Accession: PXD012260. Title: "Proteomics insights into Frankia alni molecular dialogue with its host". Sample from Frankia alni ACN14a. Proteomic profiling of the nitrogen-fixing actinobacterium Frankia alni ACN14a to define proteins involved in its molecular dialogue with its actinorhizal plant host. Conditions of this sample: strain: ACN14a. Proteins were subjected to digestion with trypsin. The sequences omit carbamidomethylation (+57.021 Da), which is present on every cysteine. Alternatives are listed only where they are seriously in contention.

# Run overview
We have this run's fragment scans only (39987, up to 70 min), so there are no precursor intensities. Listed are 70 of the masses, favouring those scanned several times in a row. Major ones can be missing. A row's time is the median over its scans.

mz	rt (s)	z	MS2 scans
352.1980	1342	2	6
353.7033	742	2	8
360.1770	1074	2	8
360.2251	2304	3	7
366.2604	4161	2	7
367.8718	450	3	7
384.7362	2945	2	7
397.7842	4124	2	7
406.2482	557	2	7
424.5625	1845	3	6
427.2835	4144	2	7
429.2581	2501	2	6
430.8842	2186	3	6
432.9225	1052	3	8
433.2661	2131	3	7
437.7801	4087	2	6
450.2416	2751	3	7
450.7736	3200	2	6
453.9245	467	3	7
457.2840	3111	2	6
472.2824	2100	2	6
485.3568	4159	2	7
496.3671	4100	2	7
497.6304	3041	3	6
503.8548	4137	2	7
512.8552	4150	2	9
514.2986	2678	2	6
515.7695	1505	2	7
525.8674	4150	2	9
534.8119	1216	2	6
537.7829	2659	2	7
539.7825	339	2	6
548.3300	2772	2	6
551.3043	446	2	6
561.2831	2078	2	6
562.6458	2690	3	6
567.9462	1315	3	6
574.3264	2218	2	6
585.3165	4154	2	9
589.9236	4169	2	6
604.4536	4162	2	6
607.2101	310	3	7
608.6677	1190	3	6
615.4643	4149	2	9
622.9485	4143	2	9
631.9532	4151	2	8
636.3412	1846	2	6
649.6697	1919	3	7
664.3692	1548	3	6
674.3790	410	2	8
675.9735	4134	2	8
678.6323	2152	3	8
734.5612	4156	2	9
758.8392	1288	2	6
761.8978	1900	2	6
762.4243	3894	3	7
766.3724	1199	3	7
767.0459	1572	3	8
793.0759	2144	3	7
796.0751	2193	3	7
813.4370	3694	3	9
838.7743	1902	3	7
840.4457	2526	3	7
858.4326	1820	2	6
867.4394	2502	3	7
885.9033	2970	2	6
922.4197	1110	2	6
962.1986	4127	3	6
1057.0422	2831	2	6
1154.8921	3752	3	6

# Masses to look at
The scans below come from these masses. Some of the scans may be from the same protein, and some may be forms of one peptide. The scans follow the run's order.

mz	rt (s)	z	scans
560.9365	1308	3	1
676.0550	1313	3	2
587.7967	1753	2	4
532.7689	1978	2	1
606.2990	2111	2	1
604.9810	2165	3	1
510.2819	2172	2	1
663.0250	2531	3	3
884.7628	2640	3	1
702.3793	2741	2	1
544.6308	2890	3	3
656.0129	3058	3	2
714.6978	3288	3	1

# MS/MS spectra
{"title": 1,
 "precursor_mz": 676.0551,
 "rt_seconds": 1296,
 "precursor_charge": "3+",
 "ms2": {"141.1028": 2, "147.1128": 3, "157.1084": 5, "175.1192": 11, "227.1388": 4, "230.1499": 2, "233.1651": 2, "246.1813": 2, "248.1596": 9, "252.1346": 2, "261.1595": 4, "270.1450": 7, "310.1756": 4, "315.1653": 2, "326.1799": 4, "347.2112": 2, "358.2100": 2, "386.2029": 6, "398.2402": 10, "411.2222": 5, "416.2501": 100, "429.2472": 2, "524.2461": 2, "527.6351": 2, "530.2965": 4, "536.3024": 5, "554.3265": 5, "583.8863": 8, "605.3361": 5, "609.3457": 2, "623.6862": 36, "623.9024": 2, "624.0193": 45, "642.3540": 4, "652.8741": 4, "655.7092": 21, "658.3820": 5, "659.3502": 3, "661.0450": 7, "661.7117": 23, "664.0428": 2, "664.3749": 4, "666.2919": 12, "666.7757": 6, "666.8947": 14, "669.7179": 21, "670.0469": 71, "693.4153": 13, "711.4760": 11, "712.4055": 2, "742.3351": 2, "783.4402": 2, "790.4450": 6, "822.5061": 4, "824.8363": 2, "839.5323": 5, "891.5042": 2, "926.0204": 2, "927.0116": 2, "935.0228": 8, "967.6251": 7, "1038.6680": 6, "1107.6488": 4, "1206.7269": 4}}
Ranking: unknown

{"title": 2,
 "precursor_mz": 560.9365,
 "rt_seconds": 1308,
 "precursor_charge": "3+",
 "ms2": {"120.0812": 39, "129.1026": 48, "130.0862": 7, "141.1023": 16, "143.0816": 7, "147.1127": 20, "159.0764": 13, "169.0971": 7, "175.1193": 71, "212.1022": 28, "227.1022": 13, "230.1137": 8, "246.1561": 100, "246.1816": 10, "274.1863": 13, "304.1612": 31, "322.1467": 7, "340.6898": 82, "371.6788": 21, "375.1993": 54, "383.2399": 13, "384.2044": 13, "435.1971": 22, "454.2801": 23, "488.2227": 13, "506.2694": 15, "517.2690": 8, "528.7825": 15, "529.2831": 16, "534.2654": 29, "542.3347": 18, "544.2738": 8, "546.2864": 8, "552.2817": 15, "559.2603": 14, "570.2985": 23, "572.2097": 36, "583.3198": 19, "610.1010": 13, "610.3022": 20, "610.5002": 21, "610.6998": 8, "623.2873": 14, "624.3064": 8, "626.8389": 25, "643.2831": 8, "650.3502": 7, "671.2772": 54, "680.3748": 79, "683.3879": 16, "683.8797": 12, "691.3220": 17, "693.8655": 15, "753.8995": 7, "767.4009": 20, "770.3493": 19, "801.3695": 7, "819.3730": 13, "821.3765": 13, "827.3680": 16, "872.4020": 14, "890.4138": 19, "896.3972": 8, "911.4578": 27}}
Ranking:
  FGDHDVVGSSPEAHVK 99%
From: Anthranilate synthase component 1 (trpE, Q0RFX6)
Ion assignments: 147.11: y1, 246.18: y2, 383.24: y3, 454.28: y4, 583.32: y5, 680.37: y6, 340.69: y6(2+), 767.40: y7, 384.20: y7(2+), 911.46: y9, 572.21: b5, 671.28: b6, 770.35: b7, 827.37: b8, 129.10: y1-H2O, 130.09: y1-NH3, 375.20: y7-H2O(2+), 896.40: b9-H2O, 643.28: a6, 435.20: internal PEAH, 534.27: internal PEAHV, 120.08: Imm-F

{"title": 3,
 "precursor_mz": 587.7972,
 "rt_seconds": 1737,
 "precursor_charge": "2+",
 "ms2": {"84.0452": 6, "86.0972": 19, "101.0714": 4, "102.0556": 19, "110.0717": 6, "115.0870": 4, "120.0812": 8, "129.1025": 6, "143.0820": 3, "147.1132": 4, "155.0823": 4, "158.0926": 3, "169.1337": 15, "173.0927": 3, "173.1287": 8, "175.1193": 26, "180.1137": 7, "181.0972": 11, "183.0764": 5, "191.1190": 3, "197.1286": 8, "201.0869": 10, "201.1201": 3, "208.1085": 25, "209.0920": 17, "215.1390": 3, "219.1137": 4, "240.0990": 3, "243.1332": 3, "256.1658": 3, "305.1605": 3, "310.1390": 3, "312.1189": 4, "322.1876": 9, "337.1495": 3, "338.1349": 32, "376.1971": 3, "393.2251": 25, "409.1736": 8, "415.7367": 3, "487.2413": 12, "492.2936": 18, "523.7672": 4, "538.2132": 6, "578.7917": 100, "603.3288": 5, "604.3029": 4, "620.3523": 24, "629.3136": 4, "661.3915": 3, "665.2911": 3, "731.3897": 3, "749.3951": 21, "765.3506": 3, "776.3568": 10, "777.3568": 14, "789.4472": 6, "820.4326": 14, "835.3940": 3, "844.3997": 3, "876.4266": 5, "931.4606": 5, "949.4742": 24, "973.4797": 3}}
Ranking:
  QPEAEQVAFR 99%
From: ATP synthase subunit c (atpE, Q0RDA9)
Ion assignments: 175.12: y1, 322.19: y2, 393.23: y3, 492.29: y4, 620.35: y5, 749.40: y6, 820.43: y7, 949.47: y8, 523.77: y9(2+), 158.09: y1-NH3, 305.16: y2-NH3, 376.20: y3-NH3, 603.33: y5-NH3, 731.39: y6-H2O, 931.46: y8-H2O, 208.11: b2-H2O, 209.09: b2-NH3, 337.15: b3-H2O, 338.13: b3-NH3, 409.17: b4-NH3, 538.21: b5-NH3, 665.29: b6-H2O, 835.39: b8-H2O, 101.07: a1, 578.79: precursor-H2O(2+), 173.09: internal EA-CO, 183.08: internal EA-H2O, 191.12: internal AF-CO, 201.09: internal EA, 219.11: internal AF, 84.05: Imm-E-H2O, 102.06: Imm-E, 120.08: Imm-F

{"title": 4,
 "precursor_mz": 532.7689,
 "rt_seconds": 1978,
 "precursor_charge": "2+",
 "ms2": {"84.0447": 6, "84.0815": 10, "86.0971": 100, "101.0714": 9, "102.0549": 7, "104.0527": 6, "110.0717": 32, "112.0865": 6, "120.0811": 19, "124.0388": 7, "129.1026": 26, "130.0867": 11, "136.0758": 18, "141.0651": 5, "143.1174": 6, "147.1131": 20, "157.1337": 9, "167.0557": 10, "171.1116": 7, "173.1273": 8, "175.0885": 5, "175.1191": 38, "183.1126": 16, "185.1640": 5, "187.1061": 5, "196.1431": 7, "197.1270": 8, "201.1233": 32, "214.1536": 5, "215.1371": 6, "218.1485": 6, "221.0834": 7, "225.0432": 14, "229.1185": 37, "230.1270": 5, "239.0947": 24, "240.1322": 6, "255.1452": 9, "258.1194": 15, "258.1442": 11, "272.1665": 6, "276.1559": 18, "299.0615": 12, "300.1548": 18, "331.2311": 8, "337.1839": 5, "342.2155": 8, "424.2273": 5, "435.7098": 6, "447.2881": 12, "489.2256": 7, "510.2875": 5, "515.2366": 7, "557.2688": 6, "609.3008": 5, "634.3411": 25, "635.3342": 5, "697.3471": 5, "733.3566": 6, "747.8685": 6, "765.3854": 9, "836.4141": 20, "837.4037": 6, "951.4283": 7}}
Ranking:
  LDAMTSDLAK 99%
From: Anthranilate synthase component 1 (trpE, Q0RFX6)
Ion assignments: 147.11: y1, 218.15: y2, 331.23: y3, 634.34: y6, 765.39: y7, 836.41: y8, 951.43: y9, 229.12: b2, 300.15: b3, 129.10: y1-H2O, 130.09: y1-NH3, 258.14: y5-H2O(2+), 201.12: a2, 84.08: Imm-K-NH3, 86.10: Imm-L/I, 104.05: Imm-M

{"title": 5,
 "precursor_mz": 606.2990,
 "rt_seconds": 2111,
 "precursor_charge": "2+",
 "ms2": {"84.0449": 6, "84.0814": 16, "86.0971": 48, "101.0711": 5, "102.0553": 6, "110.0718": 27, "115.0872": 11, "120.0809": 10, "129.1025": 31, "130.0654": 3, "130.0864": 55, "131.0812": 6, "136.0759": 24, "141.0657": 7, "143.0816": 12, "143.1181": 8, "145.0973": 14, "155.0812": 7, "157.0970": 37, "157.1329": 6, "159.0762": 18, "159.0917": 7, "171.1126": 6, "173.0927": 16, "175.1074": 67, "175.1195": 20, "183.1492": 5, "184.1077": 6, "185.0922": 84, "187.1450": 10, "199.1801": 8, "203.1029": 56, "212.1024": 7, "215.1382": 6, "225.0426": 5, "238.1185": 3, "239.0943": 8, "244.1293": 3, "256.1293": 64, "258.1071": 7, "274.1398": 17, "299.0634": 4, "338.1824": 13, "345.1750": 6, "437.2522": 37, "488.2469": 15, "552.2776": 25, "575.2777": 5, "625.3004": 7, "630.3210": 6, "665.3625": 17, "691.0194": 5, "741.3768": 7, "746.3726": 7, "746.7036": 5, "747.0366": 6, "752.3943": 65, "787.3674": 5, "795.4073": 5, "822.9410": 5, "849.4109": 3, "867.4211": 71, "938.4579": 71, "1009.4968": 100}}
Ranking:
  TTAADSLDVYR 99%
From: Anthranilate synthase component 1 (trpE, Q0RFX6)
Ion assignments: 175.12: y1, 338.18: y2, 437.25: y3, 552.28: y4, 665.36: y5, 752.39: y6, 867.42: y7, 938.46: y8, 1009.50: y9, 203.10: b2, 274.14: b3, 345.18: b4, 849.41: y7-H2O, 185.09: b2-H2O, 256.13: b3-H2O, 175.11: a2, 115.09: internal AA-CO, 143.08: internal AA, 145.10: internal TA-CO, 155.08: internal TA-H2O, 173.09: internal TA, 244.13: internal TAA, 258.11: internal AAD, 86.10: Imm-L/I, 136.08: Imm-Y

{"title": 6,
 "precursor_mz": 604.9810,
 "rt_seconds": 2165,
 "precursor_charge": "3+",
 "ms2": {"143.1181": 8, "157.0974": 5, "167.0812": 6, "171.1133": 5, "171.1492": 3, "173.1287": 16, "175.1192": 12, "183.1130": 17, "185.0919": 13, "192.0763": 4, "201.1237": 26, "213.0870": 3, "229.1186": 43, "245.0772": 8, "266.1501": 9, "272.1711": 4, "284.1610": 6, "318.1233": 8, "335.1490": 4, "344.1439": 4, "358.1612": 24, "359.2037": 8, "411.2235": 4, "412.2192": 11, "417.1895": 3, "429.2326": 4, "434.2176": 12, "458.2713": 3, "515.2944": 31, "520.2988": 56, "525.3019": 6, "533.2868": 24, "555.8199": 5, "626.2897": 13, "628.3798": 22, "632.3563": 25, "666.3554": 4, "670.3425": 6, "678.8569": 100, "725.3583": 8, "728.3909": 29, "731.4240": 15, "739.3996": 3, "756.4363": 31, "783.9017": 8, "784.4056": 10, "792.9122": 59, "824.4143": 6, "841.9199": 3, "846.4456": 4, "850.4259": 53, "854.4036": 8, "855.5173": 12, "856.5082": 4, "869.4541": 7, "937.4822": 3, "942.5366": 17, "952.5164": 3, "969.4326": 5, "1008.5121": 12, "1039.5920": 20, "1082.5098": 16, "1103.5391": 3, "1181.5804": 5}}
Ranking:
  LDEVPREQDVVVVCR 99%
From: Metallo-beta-lactamase rhodanese-like domain protein (FRAAL6737, Q0RB28)
Ion assignments: 175.12: y1, 335.15: y2, 434.22: y3, 533.29: y4, 632.36: y5, 731.42: y6, 846.45: y7, 678.86: y11(2+), 728.39: y12(2+), 792.91: y13(2+), 850.43: y14(2+), 229.12: b2, 358.16: b3, 1082.51: b9, 1181.58: b10, 318.12: y2-NH3, 417.19: y3-NH3, 670.34: y11-NH3(2+), 783.90: y13-H2O(2+), 784.41: y13-NH3(2+), 841.92: y14-NH3(2+), 201.12: a2, 245.08: internal DE, 344.14: internal DEV, 626.29: internal PREQD, 725.36: internal PREQDV
Further peaks fit a co-eluting peptide: VAPSVQLGVSPR, charge 2, m/z 605.35; its peaks: 171.11: b2, 272.17: y2, 359.20: y3, 458.27: y4, 515.29: y5, 628.38: y6, 756.44: y7, 942.54: y9, 1039.59: y10

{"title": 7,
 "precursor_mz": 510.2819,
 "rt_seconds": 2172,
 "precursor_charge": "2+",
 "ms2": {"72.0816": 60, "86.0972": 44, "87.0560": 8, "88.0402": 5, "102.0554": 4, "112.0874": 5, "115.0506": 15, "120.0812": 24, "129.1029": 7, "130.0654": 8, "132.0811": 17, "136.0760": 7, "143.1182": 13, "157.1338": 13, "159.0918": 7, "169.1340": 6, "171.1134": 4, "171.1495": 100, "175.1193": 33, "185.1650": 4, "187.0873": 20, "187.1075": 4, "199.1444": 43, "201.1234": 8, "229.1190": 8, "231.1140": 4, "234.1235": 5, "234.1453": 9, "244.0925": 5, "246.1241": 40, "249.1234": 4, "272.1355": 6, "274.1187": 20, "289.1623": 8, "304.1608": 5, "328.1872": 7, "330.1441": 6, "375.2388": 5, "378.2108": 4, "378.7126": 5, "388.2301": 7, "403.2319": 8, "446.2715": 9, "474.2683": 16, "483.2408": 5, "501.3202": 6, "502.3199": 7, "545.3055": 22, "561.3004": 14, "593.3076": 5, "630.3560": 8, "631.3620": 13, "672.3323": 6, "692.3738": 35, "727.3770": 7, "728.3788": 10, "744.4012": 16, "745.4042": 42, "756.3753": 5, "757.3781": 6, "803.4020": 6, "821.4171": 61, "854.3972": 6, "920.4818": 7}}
Ranking:
  VVEFAAVER 99%
From: Anthranilate synthase component 1 (trpE, Q0RFX6)
Ion assignments: 175.12: y1, 304.16: y2, 403.23: y3, 474.27: y4, 545.31: y5, 692.37: y6, 821.42: y7, 920.48: y8, 199.14: b2, 328.19: b3, 803.40: y7-H2O, 171.15: a2, 143.12: internal AV-CO, 171.11: internal AV, 201.12: internal VE-CO, 229.12: internal VE, 72.08: Imm-V, 102.06: Imm-E, 112.09: Imm-R-NH3, 120.08: Imm-F
Further peaks fit a co-eluting peptide: ALDREPDGLDALSR, charge 3, m/z 509.93; its peaks: 375.24: y3, 446.27: y4, 561.30: y5, 854.40: b8

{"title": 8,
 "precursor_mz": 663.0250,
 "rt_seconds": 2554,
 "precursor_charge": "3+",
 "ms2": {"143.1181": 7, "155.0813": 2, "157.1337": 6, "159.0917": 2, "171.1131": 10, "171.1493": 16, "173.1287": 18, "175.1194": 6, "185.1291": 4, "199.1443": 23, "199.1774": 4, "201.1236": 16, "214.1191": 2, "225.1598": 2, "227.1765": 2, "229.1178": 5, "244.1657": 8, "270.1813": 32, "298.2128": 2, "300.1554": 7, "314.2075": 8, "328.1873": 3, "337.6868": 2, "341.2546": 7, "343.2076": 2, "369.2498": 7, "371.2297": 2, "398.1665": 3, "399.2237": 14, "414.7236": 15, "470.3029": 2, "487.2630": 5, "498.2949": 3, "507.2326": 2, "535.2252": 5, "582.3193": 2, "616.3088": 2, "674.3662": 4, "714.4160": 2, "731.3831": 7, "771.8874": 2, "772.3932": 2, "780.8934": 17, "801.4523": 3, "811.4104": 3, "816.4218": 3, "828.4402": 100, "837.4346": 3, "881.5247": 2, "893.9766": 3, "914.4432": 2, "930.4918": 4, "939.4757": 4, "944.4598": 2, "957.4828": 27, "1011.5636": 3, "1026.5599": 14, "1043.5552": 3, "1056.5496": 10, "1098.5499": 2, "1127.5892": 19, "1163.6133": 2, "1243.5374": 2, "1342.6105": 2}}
Ranking: unassigned

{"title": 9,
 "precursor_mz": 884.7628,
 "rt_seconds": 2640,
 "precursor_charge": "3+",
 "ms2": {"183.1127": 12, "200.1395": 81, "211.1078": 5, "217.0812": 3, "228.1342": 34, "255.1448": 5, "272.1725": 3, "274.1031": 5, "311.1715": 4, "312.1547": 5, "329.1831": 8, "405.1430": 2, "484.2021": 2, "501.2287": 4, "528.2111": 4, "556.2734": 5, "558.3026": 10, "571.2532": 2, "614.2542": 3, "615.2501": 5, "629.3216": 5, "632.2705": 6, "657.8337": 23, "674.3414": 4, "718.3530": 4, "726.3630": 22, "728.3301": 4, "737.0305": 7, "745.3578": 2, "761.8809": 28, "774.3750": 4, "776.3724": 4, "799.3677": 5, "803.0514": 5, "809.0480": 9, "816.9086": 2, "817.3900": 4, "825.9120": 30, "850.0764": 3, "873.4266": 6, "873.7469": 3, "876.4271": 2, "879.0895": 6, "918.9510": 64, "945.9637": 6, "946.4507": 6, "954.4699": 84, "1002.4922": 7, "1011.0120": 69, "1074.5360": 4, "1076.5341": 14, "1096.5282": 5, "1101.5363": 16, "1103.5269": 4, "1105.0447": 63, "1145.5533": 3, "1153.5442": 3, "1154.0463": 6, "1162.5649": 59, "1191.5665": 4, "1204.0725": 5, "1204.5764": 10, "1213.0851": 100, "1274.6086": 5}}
Ranking:
  NLTDGMLAWQAHGRPMVSESGAAPR 99%
From: Metallo-beta-lactamase rhodanese-like domain protein (FRAAL6737, Q0RB28)
Ion assignments: 272.17: y2, 558.30: y6, 774.38: y8, 1101.54: y11, 629.32: y12(2+), 657.83: y13(2+), 726.36: y14(2+), 761.88: y15(2+), 825.91: y16(2+), 918.95: y17(2+), 954.47: y18(2+), 1011.01: y19(2+), 1076.53: y20(2+), 1105.04: y21(2+), 1162.56: y22(2+), 1213.09: y23(2+), 228.13: b2, 329.18: b3, 501.23: b5, 632.27: b6, 745.36: b7, 776.37: b14(2+), 255.14: y2-NH3, 816.91: y16-H2O(2+), 817.39: y16-NH3(2+), 945.96: y18-NH3(2+), 1002.49: y19-NH3(2+), 1096.53: y21-NH3(2+), 1153.54: y22-H2O(2+), 1154.05: y22-NH3(2+), 1204.07: y23-H2O(2+), 1204.58: y23-NH3(2+), 211.11: b2-NH3, 311.17: b3-H2O, 312.15: b3-NH3, 484.20: b5-NH3, 614.25: b6-H2O, 615.25: b6-NH3, 728.33: b7-NH3, 799.37: b8-NH3, 200.14: a2, 879.09: precursor-NH3(3+), 217.08: internal TD, 274.10: internal TDG, 405.14: internal TDGM

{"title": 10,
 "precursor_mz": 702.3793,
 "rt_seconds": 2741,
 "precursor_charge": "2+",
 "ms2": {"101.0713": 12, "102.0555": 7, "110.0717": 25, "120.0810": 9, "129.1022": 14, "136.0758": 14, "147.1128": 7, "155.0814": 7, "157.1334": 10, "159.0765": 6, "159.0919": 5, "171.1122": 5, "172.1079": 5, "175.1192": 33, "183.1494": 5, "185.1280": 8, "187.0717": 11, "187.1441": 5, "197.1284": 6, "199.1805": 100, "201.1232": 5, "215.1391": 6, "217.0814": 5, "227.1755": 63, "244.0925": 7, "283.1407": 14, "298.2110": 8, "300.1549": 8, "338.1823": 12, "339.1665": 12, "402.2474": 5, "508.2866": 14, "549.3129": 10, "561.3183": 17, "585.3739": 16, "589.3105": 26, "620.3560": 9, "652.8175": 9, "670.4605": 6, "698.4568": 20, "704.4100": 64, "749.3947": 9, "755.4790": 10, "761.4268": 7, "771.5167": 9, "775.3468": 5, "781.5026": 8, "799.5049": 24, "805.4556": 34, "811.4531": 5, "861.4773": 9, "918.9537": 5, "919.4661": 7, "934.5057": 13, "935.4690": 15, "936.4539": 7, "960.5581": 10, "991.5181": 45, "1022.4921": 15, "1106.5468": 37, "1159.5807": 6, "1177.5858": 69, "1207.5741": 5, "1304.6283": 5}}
Ranking:
  LLADGETPVGIYR 99%
From: Anthranilate synthase component 1 (trpE, Q0RFX6)
Ion assignments: 175.12: y1, 338.18: y2, 508.29: y4, 704.41: y6, 805.46: y7, 934.51: y8, 991.52: y9, 1106.55: y10, 1177.59: y11, 227.18: b2, 298.21: b3, 1159.58: y11-H2O, 199.18: a2, 157.13: internal LA-CO, 159.08: internal AD-CO, 171.11: internal GI, 185.13: internal LA, 187.07: internal AD, 197.13: internal PV, 244.09: internal ADG, 300.15: internal LAD, 102.06: Imm-E, 136.08: Imm-Y

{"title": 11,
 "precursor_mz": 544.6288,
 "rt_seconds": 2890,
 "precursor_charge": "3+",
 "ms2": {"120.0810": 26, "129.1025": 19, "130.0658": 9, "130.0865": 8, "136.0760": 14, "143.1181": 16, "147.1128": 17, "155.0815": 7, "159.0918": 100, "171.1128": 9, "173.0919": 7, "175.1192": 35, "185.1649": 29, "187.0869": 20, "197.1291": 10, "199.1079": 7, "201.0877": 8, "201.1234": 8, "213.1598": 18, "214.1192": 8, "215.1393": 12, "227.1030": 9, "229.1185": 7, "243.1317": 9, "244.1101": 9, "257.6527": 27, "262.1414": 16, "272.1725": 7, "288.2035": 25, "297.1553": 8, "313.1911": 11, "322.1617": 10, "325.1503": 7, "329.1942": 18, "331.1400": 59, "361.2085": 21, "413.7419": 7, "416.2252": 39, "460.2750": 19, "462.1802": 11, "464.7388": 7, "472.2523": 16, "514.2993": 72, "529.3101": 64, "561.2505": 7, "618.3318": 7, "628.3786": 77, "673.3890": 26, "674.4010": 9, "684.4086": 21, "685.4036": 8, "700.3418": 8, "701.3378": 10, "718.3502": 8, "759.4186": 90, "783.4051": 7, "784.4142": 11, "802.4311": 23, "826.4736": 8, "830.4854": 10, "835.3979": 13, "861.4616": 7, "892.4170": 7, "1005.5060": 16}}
Ranking:
  LPSHAVDDLGLPELR 90%
From: Anthranilate synthase component 1 (trpE, Q0RFX6)
Ion assignments: 175.12: y1, 288.20: y2, 514.30: y4, 257.65: y4(2+), 684.41: y6, 835.40: b8, 1005.51: b10

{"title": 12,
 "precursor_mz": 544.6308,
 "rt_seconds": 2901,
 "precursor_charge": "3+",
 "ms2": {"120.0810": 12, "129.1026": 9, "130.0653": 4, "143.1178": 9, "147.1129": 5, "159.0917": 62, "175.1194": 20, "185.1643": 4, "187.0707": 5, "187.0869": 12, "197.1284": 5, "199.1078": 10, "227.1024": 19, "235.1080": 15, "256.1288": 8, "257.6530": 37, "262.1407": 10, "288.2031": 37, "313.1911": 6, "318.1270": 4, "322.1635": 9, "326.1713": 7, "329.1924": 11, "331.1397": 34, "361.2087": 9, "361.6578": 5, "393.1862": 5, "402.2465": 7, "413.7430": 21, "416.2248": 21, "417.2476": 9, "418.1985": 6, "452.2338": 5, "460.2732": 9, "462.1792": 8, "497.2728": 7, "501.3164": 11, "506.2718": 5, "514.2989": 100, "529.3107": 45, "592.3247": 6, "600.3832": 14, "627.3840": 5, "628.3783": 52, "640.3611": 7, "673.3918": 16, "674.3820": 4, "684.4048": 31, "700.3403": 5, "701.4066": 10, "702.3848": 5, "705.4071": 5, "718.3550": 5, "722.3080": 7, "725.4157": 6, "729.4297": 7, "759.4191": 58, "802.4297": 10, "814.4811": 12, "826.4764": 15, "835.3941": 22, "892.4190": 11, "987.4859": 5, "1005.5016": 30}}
Same precursor as scan 11 and at about the same time. Shared peaks include that scan's b8, b10, y1, y2, y4, y4(2+) and y6.
Ranking:
  LPSHAVDDLGLPELR 99%
From: Anthranilate synthase component 1 (trpE, Q0RFX6)
Ion assignments: 175.12: y1, 288.20: y2, 417.25: y3, 514.30: y4, 257.65: y4(2+), 627.38: y5, 684.40: y6, 506.27: b5, 835.39: b8, 418.20: b8(2+), 1005.50: b10, 497.27: y4-NH3, 987.49: b10-H2O, 393.19: internal PSHA

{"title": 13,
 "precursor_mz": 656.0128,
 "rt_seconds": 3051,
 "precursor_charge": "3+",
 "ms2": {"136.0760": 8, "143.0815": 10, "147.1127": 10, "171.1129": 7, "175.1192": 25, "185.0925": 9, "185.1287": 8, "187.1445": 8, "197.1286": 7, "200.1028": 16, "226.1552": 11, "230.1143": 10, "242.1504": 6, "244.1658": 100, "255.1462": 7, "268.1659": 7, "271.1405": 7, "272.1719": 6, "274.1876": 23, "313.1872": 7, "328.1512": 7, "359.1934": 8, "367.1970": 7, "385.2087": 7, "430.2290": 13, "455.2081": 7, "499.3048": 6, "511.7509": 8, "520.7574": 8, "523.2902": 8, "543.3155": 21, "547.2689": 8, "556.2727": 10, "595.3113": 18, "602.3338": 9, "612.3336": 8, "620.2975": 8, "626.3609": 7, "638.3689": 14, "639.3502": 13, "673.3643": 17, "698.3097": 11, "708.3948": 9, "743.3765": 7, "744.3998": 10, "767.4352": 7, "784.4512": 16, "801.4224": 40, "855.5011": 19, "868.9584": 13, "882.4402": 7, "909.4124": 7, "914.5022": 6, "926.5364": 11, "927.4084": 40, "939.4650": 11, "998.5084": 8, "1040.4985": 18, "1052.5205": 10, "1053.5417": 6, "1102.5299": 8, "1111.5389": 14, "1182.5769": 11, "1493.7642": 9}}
Ranking:
  GATPERDAELAAQLLADPK 99%
From: Anthranilate synthase component 1 (trpE, Q0RFX6)
Ion assignments: 147.11: y1, 244.17: y2, 359.19: y3, 430.23: y4, 543.32: y5, 784.45: y7, 855.50: y8, 926.54: y9, 868.96: y16(2+), 230.11: b3, 927.41: b9, 1040.50: b10, 520.76: b10(2+), 1111.54: b11, 556.27: b11(2+), 1182.58: b12, 226.16: y2-H2O, 767.44: y7-NH3, 909.41: b9-H2O, 455.21: b9-H2O(2+), 511.75: b10-H2O(2+), 547.27: b11-H2O(2+), 143.08: internal AA, 185.13: internal LA, 200.10: internal AQ, 242.15: internal QL, 271.14: internal AAQ, 313.19: internal AQL, 385.21: internal AELA, 698.31: internal PERDAE
Further peaks fit a co-eluting peptide: PTEPAVITGADLGAAEQAVR, charge 3, m/z 656.01; its peaks: 175.12: y1, 274.19: y2, 328.15: b3, 595.31: b6, 673.36: y6, 708.39: b7, 744.40: y7, 801.42: y8, 914.50: y9, 1052.52: b11

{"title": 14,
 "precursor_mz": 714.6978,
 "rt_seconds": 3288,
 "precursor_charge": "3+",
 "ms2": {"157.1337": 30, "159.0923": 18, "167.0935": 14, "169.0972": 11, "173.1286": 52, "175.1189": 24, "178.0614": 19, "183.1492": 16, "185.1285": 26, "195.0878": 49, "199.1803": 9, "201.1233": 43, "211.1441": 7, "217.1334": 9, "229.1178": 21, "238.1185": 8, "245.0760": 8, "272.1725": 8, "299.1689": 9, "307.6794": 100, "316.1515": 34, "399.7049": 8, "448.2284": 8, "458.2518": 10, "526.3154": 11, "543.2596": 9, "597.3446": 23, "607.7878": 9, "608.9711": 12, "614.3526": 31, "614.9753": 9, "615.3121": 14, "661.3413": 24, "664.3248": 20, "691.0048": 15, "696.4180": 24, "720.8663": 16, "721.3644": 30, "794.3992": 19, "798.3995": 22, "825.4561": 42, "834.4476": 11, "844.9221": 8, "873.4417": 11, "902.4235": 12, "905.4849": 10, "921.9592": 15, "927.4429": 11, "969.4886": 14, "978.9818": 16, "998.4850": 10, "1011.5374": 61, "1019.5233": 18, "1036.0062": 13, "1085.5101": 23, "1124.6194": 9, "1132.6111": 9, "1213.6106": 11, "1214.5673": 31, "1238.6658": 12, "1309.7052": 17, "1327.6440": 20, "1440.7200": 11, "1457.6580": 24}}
Ranking:
  LAGGPGTFLLESAEHGGVWSR selected as M+1 99%
From: Anthranilate synthase component 1 (trpE, Q0RFX6)
Ion assignments: 175.12: y1, 448.23: y3, 661.34: y6, 798.40: y7, 399.70: y7(2+), 927.44: y8, 998.49: y9, 1085.51: y10, 543.26: y10(2+), 1214.57: y11, 607.79: y11(2+), 1327.64: y12, 664.32: y12(2+), 1440.72: y13, 720.87: y13(2+), 794.40: y14(2+), 844.92: y15(2+), 873.44: y16(2+), 921.96: y17(2+), 978.98: y19(2+), 185.13: b2, 299.17: b4, 157.13: a2, 159.09: Imm-W, 721.36: y13(2+) 13C

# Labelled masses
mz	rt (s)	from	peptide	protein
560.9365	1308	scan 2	FGDHDVVGSSPEAHVK	trpE
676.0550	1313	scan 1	unlabelled	-
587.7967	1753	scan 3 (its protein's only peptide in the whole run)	QPEAEQVAFR	atpE (rests on one peptide)
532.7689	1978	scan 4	LDAMTSDLAK	trpE
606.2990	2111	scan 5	TTAADSLDVYR	trpE
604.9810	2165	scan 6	LDEVPREQDVVVVCR	Metallo-beta-lactamase rhodanese-like domain protein (Q0RB28)
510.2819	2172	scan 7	VVEFAAVER	trpE
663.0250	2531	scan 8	unlabelled	-
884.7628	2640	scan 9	NLTDGMLAWQAHGRPMVSESGAAPR	Metallo-beta-lactamase rhodanese-like domain protein (Q0RB28)
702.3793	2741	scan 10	LLADGETPVGIYR	trpE
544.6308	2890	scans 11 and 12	LPSHAVDDLGLPELR	trpE
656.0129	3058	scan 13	GATPERDAELAAQLLADPK	trpE
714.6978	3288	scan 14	LAGGPGTFLLESAEHGGVWSR selected as M+1	trpE

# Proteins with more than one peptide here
- Scans 2, 4, 5, 7, 10, 11, 12, 13 and 14: 8 peptides of Anthranilate synthase component 1 (trpE, Q0RFX6). These scans cover residues 29-41, 43-63, 139-153, 207-216, 272-282, 298-313, 331-349 and 376-384 of its 512 residues.
- Scans 6 and 9: 2 peptides of Metallo-beta-lactamase rhodanese-like domain protein (FRAAL6737, Q0RB28). These scans cover residues 55-69 and 90-114 of its 116 residues.